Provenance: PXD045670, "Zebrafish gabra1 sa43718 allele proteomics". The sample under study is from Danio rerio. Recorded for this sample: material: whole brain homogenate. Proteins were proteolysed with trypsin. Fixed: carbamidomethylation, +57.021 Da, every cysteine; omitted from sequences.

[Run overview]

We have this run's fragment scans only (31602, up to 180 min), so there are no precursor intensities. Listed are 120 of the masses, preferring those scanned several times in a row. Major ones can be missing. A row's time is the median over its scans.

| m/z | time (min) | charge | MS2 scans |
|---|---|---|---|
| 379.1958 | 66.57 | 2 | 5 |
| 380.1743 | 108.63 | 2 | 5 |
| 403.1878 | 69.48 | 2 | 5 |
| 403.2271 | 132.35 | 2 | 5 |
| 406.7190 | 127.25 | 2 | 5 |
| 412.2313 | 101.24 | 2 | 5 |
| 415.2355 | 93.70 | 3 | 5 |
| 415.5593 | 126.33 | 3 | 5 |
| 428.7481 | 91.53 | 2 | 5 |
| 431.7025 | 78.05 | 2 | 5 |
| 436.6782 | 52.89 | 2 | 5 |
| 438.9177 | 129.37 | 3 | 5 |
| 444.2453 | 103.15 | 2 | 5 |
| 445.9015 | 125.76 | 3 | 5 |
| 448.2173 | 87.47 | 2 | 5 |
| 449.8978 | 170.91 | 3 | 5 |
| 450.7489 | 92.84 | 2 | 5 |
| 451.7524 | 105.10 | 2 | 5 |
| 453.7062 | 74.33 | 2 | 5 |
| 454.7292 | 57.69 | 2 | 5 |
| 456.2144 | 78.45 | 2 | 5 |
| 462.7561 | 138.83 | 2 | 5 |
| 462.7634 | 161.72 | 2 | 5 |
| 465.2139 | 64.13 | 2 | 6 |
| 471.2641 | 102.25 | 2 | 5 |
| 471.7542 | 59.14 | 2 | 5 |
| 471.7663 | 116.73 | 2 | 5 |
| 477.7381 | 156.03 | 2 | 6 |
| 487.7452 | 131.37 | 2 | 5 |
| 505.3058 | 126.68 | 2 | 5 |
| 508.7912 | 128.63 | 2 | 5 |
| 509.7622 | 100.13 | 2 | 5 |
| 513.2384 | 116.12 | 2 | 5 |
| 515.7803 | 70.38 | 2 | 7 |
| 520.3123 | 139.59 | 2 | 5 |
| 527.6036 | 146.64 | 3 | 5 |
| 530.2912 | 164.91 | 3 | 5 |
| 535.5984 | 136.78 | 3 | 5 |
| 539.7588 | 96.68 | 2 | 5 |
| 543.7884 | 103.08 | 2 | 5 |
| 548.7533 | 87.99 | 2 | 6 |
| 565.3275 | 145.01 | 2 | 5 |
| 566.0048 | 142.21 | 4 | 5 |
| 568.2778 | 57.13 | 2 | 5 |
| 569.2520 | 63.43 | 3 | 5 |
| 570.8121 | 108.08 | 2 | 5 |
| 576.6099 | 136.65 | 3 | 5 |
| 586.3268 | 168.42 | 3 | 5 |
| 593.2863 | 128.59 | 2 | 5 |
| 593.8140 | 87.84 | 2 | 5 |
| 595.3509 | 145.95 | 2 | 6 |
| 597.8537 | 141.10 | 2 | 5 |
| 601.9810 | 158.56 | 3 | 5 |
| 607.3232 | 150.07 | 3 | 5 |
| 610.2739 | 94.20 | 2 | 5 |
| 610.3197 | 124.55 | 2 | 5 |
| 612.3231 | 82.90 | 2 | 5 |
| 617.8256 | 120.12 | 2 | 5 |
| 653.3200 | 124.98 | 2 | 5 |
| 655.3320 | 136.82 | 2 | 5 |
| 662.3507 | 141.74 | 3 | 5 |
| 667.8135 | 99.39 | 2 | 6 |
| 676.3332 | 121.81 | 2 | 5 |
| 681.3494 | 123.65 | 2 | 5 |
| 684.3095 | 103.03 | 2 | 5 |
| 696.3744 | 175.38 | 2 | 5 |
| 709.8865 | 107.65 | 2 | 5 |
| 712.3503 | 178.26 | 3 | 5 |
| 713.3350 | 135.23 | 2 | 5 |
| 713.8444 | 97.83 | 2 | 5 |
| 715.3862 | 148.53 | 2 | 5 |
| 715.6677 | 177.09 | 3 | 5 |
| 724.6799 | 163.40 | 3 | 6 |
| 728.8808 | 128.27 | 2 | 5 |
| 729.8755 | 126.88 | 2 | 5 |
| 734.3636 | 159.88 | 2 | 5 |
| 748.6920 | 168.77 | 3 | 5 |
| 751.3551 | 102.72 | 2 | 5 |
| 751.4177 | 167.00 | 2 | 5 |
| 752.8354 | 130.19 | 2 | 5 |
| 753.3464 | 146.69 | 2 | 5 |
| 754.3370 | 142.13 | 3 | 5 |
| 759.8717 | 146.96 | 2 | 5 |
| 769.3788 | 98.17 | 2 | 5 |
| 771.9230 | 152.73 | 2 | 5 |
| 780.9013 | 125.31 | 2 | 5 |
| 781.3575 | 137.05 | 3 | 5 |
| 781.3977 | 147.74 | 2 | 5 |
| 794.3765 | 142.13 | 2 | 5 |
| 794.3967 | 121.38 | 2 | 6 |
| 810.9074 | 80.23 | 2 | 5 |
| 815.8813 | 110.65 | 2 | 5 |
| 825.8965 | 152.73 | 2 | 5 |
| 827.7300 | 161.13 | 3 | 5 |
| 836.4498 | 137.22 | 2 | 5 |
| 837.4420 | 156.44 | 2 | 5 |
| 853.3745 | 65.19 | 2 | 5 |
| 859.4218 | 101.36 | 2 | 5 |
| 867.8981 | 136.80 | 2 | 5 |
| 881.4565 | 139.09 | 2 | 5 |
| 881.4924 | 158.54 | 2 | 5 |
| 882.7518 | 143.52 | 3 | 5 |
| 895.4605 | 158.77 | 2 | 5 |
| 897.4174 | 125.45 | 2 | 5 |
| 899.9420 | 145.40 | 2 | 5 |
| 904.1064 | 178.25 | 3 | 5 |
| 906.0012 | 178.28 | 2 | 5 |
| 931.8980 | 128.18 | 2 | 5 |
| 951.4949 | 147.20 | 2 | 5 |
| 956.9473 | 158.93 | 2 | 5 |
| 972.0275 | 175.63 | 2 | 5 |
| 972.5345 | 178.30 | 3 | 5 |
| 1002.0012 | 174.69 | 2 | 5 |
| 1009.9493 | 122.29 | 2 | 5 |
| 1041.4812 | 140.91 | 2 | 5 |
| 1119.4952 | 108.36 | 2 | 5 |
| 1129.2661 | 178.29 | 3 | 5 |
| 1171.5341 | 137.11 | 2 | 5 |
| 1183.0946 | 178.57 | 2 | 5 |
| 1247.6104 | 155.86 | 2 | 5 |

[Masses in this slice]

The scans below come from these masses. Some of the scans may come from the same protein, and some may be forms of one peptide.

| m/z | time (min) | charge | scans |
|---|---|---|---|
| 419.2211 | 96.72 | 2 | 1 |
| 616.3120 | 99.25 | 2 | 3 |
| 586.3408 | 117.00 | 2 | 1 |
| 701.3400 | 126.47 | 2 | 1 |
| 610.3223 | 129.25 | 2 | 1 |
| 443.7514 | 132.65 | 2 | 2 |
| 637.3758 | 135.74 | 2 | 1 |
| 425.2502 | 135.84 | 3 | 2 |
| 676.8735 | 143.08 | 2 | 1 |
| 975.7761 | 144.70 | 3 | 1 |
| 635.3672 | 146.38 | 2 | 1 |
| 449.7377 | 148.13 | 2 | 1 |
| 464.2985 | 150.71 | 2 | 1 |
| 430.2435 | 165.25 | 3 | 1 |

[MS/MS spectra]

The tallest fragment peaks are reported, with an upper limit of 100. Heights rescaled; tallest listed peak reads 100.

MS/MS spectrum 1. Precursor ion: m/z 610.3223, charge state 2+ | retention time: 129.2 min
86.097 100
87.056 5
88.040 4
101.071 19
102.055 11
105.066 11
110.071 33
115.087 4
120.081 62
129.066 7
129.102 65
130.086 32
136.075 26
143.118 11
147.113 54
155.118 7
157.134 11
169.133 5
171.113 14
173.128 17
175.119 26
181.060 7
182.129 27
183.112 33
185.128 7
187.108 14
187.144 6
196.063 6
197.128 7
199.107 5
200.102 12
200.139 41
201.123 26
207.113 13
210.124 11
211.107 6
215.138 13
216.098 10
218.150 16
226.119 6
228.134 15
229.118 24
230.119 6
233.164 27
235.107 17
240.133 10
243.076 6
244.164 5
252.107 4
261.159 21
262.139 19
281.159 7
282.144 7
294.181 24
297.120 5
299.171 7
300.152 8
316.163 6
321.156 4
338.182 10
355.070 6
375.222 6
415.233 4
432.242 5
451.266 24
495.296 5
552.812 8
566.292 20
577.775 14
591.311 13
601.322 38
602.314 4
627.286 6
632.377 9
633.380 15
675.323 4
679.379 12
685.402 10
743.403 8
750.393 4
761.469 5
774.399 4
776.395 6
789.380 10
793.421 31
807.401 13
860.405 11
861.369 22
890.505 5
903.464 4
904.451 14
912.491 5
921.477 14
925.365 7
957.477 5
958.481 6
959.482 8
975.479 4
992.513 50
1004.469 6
Peak identities:
- y1, 147.113
- y2, 218.150
- y4, 432.242
- y7, 675.323
- y8, 789.380
- y9, 860.405
- y10, 959.482
- b2, 261.159
- y1-H2O, 129.102
- y1-NH3, 130.086
- y2-H2O, 200.139
- y2-NH3, 201.123
- a2, 233.164
- p-H2O++, 601.322
- imm(L/I), 86.097
- imm(N), 87.056
- imm(D), 88.040
- imm(F), 120.081
Leading candidate: FLVANGADVDAK - 99%
Protein: Ankyrin-3 isoform X1 (ank3b, A0AC58GX00)

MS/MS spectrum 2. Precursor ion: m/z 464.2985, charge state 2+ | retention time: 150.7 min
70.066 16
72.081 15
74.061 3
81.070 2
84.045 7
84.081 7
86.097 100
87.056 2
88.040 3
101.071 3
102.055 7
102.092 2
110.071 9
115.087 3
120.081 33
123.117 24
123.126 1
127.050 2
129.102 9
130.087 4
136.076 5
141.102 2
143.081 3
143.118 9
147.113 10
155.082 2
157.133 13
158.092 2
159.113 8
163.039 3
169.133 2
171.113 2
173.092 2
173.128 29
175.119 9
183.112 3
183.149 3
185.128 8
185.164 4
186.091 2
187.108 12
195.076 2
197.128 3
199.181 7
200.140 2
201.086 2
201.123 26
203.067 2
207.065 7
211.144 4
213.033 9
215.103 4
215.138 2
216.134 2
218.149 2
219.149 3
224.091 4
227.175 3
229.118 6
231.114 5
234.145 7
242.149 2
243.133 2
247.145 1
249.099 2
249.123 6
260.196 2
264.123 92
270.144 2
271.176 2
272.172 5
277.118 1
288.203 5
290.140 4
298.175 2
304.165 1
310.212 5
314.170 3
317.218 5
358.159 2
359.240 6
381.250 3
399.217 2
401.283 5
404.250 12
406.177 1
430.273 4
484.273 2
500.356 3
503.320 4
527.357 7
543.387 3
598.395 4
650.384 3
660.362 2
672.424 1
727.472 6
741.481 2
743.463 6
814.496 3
Peak identities:
- y1, 147.113
- y2, 260.196
- y3, 317.218
- y5, 543.387
- y6, 672.424
- y7, 743.463
- y8, 814.496
- b2, 185.128
- y1-H2O, 129.102
- y1-NH3, 130.087
- b7-H2O, 650.384
- a2, 157.133
- int. AEI, 314.170
- imm(E-H2O), 84.045
- imm(K-NH3), 84.081
- imm(L/I), 86.097
- imm(E), 102.055
Leading candidate: LAAEILGIK - 99%
Protein: Ras-related protein Rab-28 (rab28, Q7ZVW0)

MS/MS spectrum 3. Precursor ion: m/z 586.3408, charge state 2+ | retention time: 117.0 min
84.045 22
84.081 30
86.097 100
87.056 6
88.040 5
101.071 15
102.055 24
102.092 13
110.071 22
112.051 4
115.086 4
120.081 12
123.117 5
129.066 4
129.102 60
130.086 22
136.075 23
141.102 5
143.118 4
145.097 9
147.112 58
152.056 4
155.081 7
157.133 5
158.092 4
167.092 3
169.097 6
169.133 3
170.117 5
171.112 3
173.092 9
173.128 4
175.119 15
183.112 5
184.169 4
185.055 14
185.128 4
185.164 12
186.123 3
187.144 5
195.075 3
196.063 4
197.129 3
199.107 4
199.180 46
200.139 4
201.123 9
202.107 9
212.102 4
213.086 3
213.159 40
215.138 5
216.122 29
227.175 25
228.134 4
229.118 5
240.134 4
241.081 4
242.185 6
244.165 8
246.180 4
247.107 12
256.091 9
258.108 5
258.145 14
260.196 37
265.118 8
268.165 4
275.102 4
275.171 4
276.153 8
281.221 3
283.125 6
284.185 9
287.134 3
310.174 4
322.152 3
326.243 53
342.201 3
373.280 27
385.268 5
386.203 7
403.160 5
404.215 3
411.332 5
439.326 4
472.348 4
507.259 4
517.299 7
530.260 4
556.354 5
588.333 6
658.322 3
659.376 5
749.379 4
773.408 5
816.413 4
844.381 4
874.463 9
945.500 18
Peak identities:
- y1, 147.112
- y2, 275.171
- y3, 404.215
- y4, 517.299
- y5, 588.333
- y6, 659.376
- y7, 773.408
- y8, 874.463
- y9, 945.500
- b2, 227.175
- y1-H2O, 129.102
- y1-NH3, 130.086
- y2-NH3, 258.145
- y3-H2O, 386.203
- a2, 199.180
- int. ATN, 287.134
- imm(E-H2O), 84.045
- imm(K-NH3), 84.081
- imm(L/I), 86.097
- imm(N), 87.056
- imm(Q), 101.071
- imm(E), 102.055
Leading candidate: LLATNAALEQK - 99%
Protein: Motile sperm domain-containing 2 (mospd2, A0A2R8QKX7)

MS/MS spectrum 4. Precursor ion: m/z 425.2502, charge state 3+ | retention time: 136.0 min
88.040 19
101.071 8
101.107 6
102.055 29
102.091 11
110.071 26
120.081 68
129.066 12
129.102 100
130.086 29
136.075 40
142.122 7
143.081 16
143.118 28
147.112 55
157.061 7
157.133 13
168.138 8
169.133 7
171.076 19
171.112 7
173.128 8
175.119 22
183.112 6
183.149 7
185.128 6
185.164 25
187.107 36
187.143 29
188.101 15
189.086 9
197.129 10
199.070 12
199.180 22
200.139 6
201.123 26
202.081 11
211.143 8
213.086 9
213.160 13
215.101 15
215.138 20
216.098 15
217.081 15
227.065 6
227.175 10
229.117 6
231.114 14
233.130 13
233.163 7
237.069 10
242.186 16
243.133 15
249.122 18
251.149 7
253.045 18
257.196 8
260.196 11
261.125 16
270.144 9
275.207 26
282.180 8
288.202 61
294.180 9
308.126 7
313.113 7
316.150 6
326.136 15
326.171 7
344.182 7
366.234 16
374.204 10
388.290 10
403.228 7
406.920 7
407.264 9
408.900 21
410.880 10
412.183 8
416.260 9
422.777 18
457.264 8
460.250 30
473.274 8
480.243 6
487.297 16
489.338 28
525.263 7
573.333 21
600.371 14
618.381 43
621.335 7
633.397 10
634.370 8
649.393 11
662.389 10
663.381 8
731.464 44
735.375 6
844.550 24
Peak identities:
- y1, 147.112
- y2, 275.207
- y3, 388.290
- y4, 489.338
- y5, 618.381
- y6, 731.464
- y6++, 366.234
- y7, 844.550
- y7++, 422.777
- b2, 216.098
- y1-H2O, 129.102
- y1-NH3, 130.086
- y2-H2O, 257.196
- y5-H2O, 600.371
- b2-NH3, 199.070
- b3-H2O, 313.113
- b4-H2O, 412.183
- b5-H2O, 525.263
- a2, 188.101
- int. TDV, 316.150
- int. LET-H2O, 326.171
- int. LET, 344.182
- int. LLET, 457.264
- imm(D), 88.040
- imm(K), 101.107
- imm(E), 102.055
Leading candidate: NTDVLLETLKK - 99%
Protein: Copper transport protein ATOX1 (atox1, E7FEZ9)

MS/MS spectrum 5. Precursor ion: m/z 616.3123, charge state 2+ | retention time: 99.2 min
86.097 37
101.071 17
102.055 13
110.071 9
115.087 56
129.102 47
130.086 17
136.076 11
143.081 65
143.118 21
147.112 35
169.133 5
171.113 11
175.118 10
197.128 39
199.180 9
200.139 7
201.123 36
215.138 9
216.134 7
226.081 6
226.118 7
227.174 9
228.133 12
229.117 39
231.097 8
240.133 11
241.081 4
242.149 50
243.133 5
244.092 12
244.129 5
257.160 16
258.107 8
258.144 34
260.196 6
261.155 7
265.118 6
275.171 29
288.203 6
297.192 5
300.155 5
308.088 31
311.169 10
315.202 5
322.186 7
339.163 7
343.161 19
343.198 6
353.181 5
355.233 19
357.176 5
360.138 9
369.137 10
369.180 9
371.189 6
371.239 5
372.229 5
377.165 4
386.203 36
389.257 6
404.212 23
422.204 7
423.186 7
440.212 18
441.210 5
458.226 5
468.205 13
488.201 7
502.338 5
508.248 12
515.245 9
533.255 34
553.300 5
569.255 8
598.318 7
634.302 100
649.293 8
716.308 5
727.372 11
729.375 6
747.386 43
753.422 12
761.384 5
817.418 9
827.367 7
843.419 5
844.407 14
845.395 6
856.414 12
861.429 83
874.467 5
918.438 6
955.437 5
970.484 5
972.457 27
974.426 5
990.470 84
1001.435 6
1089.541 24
Peak identities:
- y1, 147.112
- y2, 275.171
- y3, 404.212
- y4, 533.255
- y5, 634.302
- y6, 747.386
- y7, 861.429
- y8, 990.470
- y9, 1089.541
- b2, 143.081
- b3, 242.149
- b4, 371.189
- b6, 598.318
- y1-H2O, 129.102
- y1-NH3, 130.086
- y2-H2O, 257.160
- y2-NH3, 258.144
- y3-H2O, 386.203
- y4-H2O, 515.245
- y6-H2O, 729.375
- y7-H2O, 843.419
- y7-NH3, 844.407
- y8-H2O, 972.457
- b4-H2O, 353.181
- b5-NH3, 468.205
- a2, 115.087
- a4, 343.198
- int. AV-CO, 143.118
- int. AV, 171.113
- int. LT-H2O, 197.128
- int. NL-CO, 200.139
- int. VE-CO, 201.123
- int. LT, 215.138
- int. EN-H2O, 226.081
- int. NL, 228.133
- int. VE, 229.117
- int. TE, 231.097
- int. EN, 244.092
- int. EQ, 258.107
- int. AVE, 300.155
- int. ENL-H2O, 339.163
- int. VEN, 343.161
- int. ENL, 357.176
- int. TEE, 360.138
- int. ENLT, 458.226
- int. TEEQ, 488.201
- imm(L/I), 86.097
- imm(Q), 101.071
- imm(E), 102.055
Leading candidate: AAVENLTEEQK - 99%
Protein: Troponin C, slow skeletal and cardiac muscles (tnnc1b, Q6IQ64)

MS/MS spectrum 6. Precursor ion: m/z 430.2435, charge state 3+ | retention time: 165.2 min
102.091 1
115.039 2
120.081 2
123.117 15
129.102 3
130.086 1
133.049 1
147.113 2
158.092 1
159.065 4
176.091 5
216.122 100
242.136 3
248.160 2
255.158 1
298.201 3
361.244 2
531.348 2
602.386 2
Peak identities:
- y1, 147.113
- y2, 248.160
- y3, 361.244
- y5, 531.348
- y6, 602.386
- y1-H2O, 129.102
- y1-NH3, 130.086
- a2, 158.092
Leading candidate: NATTDALAAVLTK - 90%
Protein: Ankyrin-3 isoform X1 (ank3b, A0AC58GX00)

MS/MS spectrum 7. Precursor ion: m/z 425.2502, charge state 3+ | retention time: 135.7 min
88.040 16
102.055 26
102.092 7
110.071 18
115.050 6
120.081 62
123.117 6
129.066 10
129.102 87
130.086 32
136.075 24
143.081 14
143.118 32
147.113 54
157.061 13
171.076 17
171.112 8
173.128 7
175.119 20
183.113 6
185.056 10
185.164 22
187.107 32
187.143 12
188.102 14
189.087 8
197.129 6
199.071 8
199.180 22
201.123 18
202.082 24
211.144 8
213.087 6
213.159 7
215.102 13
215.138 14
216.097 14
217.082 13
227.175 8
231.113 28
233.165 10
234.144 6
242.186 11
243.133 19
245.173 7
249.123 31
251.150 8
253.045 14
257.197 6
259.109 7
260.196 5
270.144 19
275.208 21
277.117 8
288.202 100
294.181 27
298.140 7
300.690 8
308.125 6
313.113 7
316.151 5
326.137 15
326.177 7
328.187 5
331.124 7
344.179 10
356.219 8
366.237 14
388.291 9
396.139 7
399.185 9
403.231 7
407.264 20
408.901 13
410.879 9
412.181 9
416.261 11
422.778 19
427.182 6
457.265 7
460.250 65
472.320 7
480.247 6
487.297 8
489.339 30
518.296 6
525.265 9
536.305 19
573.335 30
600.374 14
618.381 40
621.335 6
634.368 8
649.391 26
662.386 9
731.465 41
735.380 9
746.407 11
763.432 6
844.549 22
The same precursor as scan 4 and at about the same time. The peaks in common include scan 4's y2, y3, y4, y5, y6, y6++, y7 and y7++.
Peak identities:
- y1, 147.113
- y2, 275.208
- y3, 388.291
- y4, 489.339
- y4++, 245.173
- y5, 618.381
- y6, 731.465
- y6++, 366.237
- y7, 844.549
- y7++, 422.778
- b2, 216.097
- b3, 331.124
- y1-H2O, 129.102
- y1-NH3, 130.086
- y2-H2O, 257.197
- y5-H2O, 600.374
- y5-H2O++, 300.690
- b2-NH3, 199.071
- b3-H2O, 313.113
- b4-H2O, 412.181
- b5-H2O, 525.265
- a2, 188.102
- int. TDV-H2O, 298.140
- int. TDV, 316.151
- int. DVL, 328.187
- int. LET, 344.179
- int. LLE, 356.219
- int. LLET, 457.265
- imm(D), 88.040
- imm(E), 102.055
Leading candidate: NTDVLLETLKK - 99%
Protein: Copper transport protein ATOX1 (atox1, E7FEZ9)
Likely co-fragmented peptide: SNLELFK, 2+, precursor 425.74. Ions: b2 202.082, y2 294.181, y3 407.264, y4 536.305, y5 649.391, y6 763.432

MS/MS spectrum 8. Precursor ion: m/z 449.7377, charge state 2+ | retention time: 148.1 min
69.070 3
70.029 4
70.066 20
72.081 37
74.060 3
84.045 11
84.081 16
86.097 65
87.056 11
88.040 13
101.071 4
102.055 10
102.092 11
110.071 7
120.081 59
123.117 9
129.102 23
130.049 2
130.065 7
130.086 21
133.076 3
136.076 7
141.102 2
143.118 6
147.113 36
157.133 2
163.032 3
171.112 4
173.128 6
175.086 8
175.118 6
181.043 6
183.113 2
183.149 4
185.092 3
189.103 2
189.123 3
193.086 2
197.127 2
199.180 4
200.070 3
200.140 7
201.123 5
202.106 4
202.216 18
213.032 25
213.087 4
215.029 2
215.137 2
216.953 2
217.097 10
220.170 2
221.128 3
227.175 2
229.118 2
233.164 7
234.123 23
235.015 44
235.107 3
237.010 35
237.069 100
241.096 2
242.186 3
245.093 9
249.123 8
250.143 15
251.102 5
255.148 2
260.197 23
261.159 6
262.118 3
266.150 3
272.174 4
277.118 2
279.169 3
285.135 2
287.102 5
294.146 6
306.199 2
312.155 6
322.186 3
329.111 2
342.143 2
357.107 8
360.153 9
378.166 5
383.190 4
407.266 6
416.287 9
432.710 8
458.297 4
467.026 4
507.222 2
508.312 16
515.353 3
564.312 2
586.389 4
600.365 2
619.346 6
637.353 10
Peak identities:
- y1, 147.113
- y2, 260.197
- y3, 407.266
- y4, 508.312
- y5, 637.353
- b2, 262.118
- y1-H2O, 129.102
- y1-NH3, 130.086
- y2-H2O, 242.186
- y5-H2O, 619.346
- b2-NH3, 245.093
- a1, 87.056
- a2, 234.123
- int. FET-H2O, 360.153
- int. FET, 378.166
- imm(T), 74.060
- imm(E-H2O), 84.045
- imm(K-NH3), 84.081
- imm(L/I), 86.097
- imm(E), 102.055
- imm(F), 120.081
Leading candidate: NFETFLK - 98%
Protein: Large ribosomal subunit protein eL22 (rpl22l1, Q0VFW0)

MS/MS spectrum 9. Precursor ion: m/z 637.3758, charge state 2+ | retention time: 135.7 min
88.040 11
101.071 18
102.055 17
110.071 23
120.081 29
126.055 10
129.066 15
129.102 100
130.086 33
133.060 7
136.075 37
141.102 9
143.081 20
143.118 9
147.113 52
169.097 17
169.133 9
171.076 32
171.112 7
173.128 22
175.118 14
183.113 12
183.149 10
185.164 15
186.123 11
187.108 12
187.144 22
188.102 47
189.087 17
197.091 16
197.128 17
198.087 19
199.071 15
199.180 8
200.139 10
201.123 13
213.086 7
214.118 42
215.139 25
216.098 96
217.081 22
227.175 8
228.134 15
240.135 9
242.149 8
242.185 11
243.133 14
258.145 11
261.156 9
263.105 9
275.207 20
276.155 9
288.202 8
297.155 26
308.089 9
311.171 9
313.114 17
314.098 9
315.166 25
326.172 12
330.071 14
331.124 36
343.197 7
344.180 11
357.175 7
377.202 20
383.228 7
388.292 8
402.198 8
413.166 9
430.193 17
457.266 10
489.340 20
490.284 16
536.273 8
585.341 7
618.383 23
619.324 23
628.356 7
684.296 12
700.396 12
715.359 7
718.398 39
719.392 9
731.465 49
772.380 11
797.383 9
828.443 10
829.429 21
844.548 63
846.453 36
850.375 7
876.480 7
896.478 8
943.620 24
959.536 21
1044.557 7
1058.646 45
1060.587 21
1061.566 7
Same neutral mass as scan 4, at another charge and at about the same time. Recurring here: scan 4's b2, y1, y2, y3, y4, y5, y6 and y7.
Peak identities:
- y1, 147.113
- y2, 275.207
- y3, 388.292
- y4, 489.340
- y5, 618.383
- y6, 731.465
- y7, 844.548
- y8, 943.620
- y9, 1058.646
- b2, 216.098
- b3, 331.124
- b4, 430.193
- y1-H2O, 129.102
- y1-NH3, 130.086
- b2-H2O, 198.087
- b2-NH3, 199.071
- b3-H2O, 313.114
- b3-NH3, 314.098
- b4-NH3, 413.166
- a2, 188.102
- a4, 402.198
- int. LET-H2O, 326.172
- int. LET, 344.180
- int. LLET, 457.266
- imm(D), 88.040
- imm(E), 102.055
Leading candidate: NTDVLLETLKK - 90%
Protein: Copper transport protein ATOX1 (atox1, E7FEZ9)
Likely co-fragmented peptide: VNTLQVELTEK, 2+, precursor 637.35. Ions: b2 214.118, y2 276.155, b3 315.166, y3 377.202, y4 490.284, y5 619.324, y6 718.398, y7 846.453, y8 959.536, y9 1060.587

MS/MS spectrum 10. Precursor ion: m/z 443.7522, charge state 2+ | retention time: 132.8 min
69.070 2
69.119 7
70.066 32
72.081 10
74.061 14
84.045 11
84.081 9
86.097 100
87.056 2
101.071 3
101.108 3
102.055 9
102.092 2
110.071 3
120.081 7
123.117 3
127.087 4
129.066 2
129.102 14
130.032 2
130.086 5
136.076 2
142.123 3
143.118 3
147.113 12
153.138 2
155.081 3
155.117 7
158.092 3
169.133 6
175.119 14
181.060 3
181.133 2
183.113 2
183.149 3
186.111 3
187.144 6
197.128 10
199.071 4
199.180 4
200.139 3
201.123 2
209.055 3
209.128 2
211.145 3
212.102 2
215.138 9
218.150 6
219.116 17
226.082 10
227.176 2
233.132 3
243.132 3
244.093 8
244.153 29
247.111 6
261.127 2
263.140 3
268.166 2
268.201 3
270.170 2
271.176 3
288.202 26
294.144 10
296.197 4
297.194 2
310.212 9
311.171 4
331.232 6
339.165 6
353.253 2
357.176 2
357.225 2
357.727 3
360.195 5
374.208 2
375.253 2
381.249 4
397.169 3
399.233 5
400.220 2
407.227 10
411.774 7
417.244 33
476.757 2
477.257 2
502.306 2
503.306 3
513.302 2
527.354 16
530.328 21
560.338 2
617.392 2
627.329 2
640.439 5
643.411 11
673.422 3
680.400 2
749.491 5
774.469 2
Peak identities:
- y1, 175.119
- y2, 288.202
- y3, 417.244
- y4, 530.328
- y5, 643.411
- b2, 244.093
- b3, 357.176
- y1-NH3, 158.092
- y2-NH3, 271.176
- y3-H2O, 399.233
- y3-NH3, 400.220
- y4-NH3, 513.302
- b2-H2O, 226.082
- b3-H2O, 339.165
- a1, 102.055
- imm(E-H2O), 84.045
- imm(L/I), 86.097
- imm(N), 87.056
Leading candidate: ENLIEIR - 40%; ENLIELR - 40%; QDLIEIR - 5%
Protein: Uncharacterized protein tulp1b (tulp1b, A0AC58JWS1), if the peptide is right

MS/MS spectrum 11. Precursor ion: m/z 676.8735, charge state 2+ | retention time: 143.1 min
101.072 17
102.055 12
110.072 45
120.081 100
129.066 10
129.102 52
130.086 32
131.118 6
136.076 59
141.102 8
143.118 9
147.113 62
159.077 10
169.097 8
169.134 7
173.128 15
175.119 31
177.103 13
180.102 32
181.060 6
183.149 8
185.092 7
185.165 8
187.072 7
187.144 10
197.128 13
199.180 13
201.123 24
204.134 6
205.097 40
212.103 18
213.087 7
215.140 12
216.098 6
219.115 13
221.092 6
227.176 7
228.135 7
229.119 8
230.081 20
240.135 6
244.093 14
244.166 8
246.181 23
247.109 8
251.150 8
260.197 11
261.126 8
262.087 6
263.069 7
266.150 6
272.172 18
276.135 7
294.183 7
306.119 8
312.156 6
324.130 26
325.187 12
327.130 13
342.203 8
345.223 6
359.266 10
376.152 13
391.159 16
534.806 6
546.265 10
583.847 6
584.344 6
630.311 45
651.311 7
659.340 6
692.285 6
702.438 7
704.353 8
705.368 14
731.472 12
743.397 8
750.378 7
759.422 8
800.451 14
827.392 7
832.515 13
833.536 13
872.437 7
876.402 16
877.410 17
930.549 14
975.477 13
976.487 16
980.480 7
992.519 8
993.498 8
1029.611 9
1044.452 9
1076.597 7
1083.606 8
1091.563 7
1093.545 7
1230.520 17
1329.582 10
Peak identities:
- y1, 147.113
- y2, 260.197
- y6, 702.438
- y8, 930.549
- y9, 1029.611
- y10++, 583.847
- b2, 187.072
- b3, 324.130
- b6, 651.311
- b7, 750.378
- b9, 980.480
- b10, 1093.545
- y1-H2O, 129.102
- y1-NH3, 130.086
- b3-H2O, 306.119
- a1, 102.055
- a2, 159.077
- imm(H), 110.072
- y10++ 13C, 584.344
Leading candidate: EGHVEVVTELIK - 99%
Protein: Ankyrin-3 isoform X1 (ank3b, A0AC58GX00)
Likely co-fragmented peptide: DLM(ox)VGDEASELR, 2+, precursor 675.81. Ions: y1 175.119, b2 229.119, b3 376.152, y6 704.353, y8 876.402, y9 975.477

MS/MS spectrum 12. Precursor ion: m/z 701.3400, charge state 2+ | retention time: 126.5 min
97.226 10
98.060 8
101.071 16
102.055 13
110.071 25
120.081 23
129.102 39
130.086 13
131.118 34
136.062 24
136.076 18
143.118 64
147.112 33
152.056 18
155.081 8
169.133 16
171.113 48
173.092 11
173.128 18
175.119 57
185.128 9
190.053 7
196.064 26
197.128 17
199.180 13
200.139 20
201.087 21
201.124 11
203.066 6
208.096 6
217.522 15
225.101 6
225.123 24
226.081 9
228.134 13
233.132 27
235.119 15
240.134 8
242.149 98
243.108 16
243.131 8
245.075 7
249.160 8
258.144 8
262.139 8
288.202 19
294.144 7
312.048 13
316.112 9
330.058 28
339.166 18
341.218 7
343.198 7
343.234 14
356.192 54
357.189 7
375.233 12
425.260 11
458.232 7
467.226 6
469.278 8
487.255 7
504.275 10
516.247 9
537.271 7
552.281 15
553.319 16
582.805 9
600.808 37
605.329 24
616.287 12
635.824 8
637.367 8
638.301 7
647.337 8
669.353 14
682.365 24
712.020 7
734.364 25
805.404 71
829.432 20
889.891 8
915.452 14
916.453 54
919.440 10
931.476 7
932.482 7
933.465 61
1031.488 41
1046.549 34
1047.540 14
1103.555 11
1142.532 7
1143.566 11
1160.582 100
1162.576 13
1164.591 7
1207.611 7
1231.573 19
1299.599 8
Peak identities:
- y1, 175.119
- y2, 288.202
- y3, 425.260
- y4, 553.319
- y5, 682.365
- y6, 829.432
- y7, 916.453
- y8, 1031.488
- y8++, 516.247
- y10, 1231.573
- y10++, 616.287
- b2, 171.113
- b3, 242.149
- a2, 143.118
- int. AED, 316.112
- imm(Q), 101.071
- imm(E), 102.055
- imm(H), 110.071
- imm(F), 120.081
Leading candidate: GLAEDSFEQHIR - 99%
Protein: Nucleoporin 88 (nup88, A2CEI4)
Likely co-fragmented peptide: IQNLQAETESIR, 2+, precursor 701.37. Ions: b3 356.192, y3 375.233, b4 469.278, y4 504.275, y6 734.364, y7 805.404, y8 933.465, y9 1046.549, y10 1160.582

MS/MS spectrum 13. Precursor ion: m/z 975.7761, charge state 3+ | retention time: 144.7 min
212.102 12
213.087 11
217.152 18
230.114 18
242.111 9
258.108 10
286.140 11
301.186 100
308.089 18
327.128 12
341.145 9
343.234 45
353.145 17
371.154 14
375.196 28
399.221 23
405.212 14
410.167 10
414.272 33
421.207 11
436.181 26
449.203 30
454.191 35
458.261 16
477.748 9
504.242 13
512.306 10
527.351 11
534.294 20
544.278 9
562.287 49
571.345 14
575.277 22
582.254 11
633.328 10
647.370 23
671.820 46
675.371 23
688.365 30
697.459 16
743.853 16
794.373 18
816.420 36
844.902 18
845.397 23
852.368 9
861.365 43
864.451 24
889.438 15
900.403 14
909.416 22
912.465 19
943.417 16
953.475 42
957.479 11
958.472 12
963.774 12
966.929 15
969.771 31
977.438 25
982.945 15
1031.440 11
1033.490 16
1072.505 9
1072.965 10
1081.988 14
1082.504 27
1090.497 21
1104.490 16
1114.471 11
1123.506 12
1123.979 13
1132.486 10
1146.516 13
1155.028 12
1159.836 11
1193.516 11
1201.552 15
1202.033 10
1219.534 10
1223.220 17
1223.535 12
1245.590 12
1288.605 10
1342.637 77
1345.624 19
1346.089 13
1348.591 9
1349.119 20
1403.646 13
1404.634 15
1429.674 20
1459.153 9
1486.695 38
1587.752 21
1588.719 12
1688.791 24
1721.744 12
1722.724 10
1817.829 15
Peak identities:
- y3, 375.196
- y4, 504.242
- y5, 575.277
- y6, 688.365
- y7, 816.420
- y8, 953.475
- y9, 1082.504
- y10, 1245.590
- y11, 1342.637
- y11++, 671.820
- y12, 1429.674
- y13, 1486.695
- y13++, 743.853
- y14, 1587.752
- y14++, 794.373
- y15, 1688.791
- y15++, 844.902
- y16, 1817.829
- y16++, 909.416
- y17++, 982.945
- y18++, 1033.490
- y19++, 1090.497
- y20++, 1155.028
- y24++, 1348.591
- b2, 230.114
- y16-H2O++, 900.403
- y19-NH3++, 1081.988
- y20-NH3++, 1146.516
- b2-H2O, 212.102
- b2-NH3, 213.087
- b4-NH3, 371.154
- b9-H2O, 943.417
- b11-H2O, 1219.534
- p-H2O+++, 969.771
- int. GSP, 242.111
- y15++ 13C, 845.397
Leading candidate: QTGTTQENTFETTGSPYEHQLAEAER - 75%

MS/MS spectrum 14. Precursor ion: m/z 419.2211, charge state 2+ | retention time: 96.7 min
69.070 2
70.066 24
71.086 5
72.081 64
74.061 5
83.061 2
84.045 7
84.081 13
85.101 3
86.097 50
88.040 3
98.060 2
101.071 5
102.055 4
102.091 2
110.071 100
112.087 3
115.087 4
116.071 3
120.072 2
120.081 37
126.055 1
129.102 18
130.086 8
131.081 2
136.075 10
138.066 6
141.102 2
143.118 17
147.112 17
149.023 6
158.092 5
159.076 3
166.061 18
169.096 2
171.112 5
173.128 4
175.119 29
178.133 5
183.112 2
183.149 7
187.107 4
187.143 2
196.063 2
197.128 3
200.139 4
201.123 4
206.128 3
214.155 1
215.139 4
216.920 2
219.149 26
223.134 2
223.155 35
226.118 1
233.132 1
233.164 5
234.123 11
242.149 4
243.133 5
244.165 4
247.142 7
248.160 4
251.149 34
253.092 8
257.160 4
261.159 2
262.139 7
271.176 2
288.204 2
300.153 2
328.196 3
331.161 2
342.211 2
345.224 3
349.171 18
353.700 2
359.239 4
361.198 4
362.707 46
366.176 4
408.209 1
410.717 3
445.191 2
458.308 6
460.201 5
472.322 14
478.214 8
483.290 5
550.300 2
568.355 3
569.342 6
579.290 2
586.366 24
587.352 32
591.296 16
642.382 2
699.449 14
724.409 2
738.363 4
Peak identities:
- y1, 147.112
- y2, 262.139
- y3, 349.171
- y4, 478.214
- y5, 591.296
- y6, 738.363
- b2, 247.142
- y1-H2O, 129.102
- y1-NH3, 130.086
- y3-H2O, 331.161
- y4-H2O, 460.201
- a2, 219.149
- int. IESD, 445.191
- imm(V), 72.081
- imm(E-H2O), 84.045
- imm(K-NH3), 84.081
- imm(L/I), 86.097
- imm(D), 88.040
- imm(E), 102.055
- imm(F), 120.081
Leading candidate: VFIESDK - 99%
Protein: Copper transport protein ATOX1 (atox1, E7FEZ9)
Likely co-fragmented peptide: HLQLAVR, 2+, precursor 418.76. Ions: y1 175.119, b2 251.149, y3 345.224, y4 458.308, y5 586.366, y6 699.449

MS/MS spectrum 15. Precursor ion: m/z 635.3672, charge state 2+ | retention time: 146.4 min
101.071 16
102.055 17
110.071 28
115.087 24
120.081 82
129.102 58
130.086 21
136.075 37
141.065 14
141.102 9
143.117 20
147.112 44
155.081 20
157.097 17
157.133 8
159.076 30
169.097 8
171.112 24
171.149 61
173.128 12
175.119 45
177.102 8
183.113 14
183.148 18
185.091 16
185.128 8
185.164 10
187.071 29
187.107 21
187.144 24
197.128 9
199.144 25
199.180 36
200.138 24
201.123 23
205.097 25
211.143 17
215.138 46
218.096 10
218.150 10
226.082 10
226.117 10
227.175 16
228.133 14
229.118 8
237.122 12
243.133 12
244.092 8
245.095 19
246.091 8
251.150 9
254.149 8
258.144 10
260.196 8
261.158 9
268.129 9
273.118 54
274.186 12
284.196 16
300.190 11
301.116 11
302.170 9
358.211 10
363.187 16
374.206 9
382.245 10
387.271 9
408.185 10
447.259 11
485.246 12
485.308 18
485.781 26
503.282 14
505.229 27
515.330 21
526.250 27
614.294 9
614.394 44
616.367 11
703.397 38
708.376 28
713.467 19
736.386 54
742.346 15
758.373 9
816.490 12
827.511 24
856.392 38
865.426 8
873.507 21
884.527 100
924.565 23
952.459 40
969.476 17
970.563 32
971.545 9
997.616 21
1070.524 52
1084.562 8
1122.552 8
Peak identities:
- y1, 175.119
- y2, 274.186
- y3, 387.271
- y4, 515.330
- y5, 614.394
- y6, 713.467
- y7, 827.511
- y8, 884.527
- y9, 997.616
- b2, 159.076
- b3, 273.118
- b2-H2O, 141.065
- imm(Q), 101.071
Leading candidate: TGNLGNVVQIVR - 99%
Protein: Large ribosomal subunit protein eL22 (rpl22l1, Q0VFW0)
Likely co-fragmented peptide: VVTLNQEYFR, 2+, precursor 634.84. Ions: b2 199.144, b3 300.190, y3 485.246, y4 614.294, y5 742.346, y6 856.392, y7 969.476, y8 1070.524

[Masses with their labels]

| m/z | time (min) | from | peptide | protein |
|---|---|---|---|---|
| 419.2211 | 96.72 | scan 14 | VFIESDK | atox1 |
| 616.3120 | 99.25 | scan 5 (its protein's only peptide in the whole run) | AAVENLTEEQK | tnnc1b (rests on one peptide) |
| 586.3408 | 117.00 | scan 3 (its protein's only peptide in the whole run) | LLATNAALEQK | mospd2 (rests on one peptide) |
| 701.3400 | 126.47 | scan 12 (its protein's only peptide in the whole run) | GLAEDSFEQHIR | nup88 (rests on one peptide) |
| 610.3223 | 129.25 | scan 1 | FLVANGADVDAK | ank3b |
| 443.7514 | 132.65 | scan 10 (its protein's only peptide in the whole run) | ENLIEIR (only a guess) | tulp1b, if the peptide is right (rests on one peptide) |
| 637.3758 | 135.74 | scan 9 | NTDVLLETLKK | atox1 |
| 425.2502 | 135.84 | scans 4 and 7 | NTDVLLETLKK | atox1 |
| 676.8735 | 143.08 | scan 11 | EGHVEVVTELIK | ank3b |
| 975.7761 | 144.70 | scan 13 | QTGTTQENTFETTGSPYEHQLAEAER (uncertain) | - |
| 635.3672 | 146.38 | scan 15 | TGNLGNVVQIVR | rpl22l1 |
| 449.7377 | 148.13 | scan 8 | NFETFLK | rpl22l1 |
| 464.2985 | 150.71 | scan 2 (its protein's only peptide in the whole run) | LAAEILGIK | rab28 (rests on one peptide) |
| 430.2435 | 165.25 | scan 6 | NATTDALAAVLTK | ank3b |

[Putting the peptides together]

- Scans 1, 6 and 11: 3 peptides of Ankyrin-3 isoform X1 (ank3b, A0AC58GX00). These scans cover residues 83-94, 491-502 and 3907-3919 of its 4381 residues.
- Scans 4, 7, 9 and 14: 2 peptides of Copper transport protein ATOX1 (atox1, E7FEZ9). These scans cover residues 39-56 of its 67 residues.
- Scans 8 and 15: 2 peptides of Large ribosomal subunit protein eL22 (rpl22l1, Q0VFW0). These scans cover residues 37-43 and 52-63 of its 126 residues.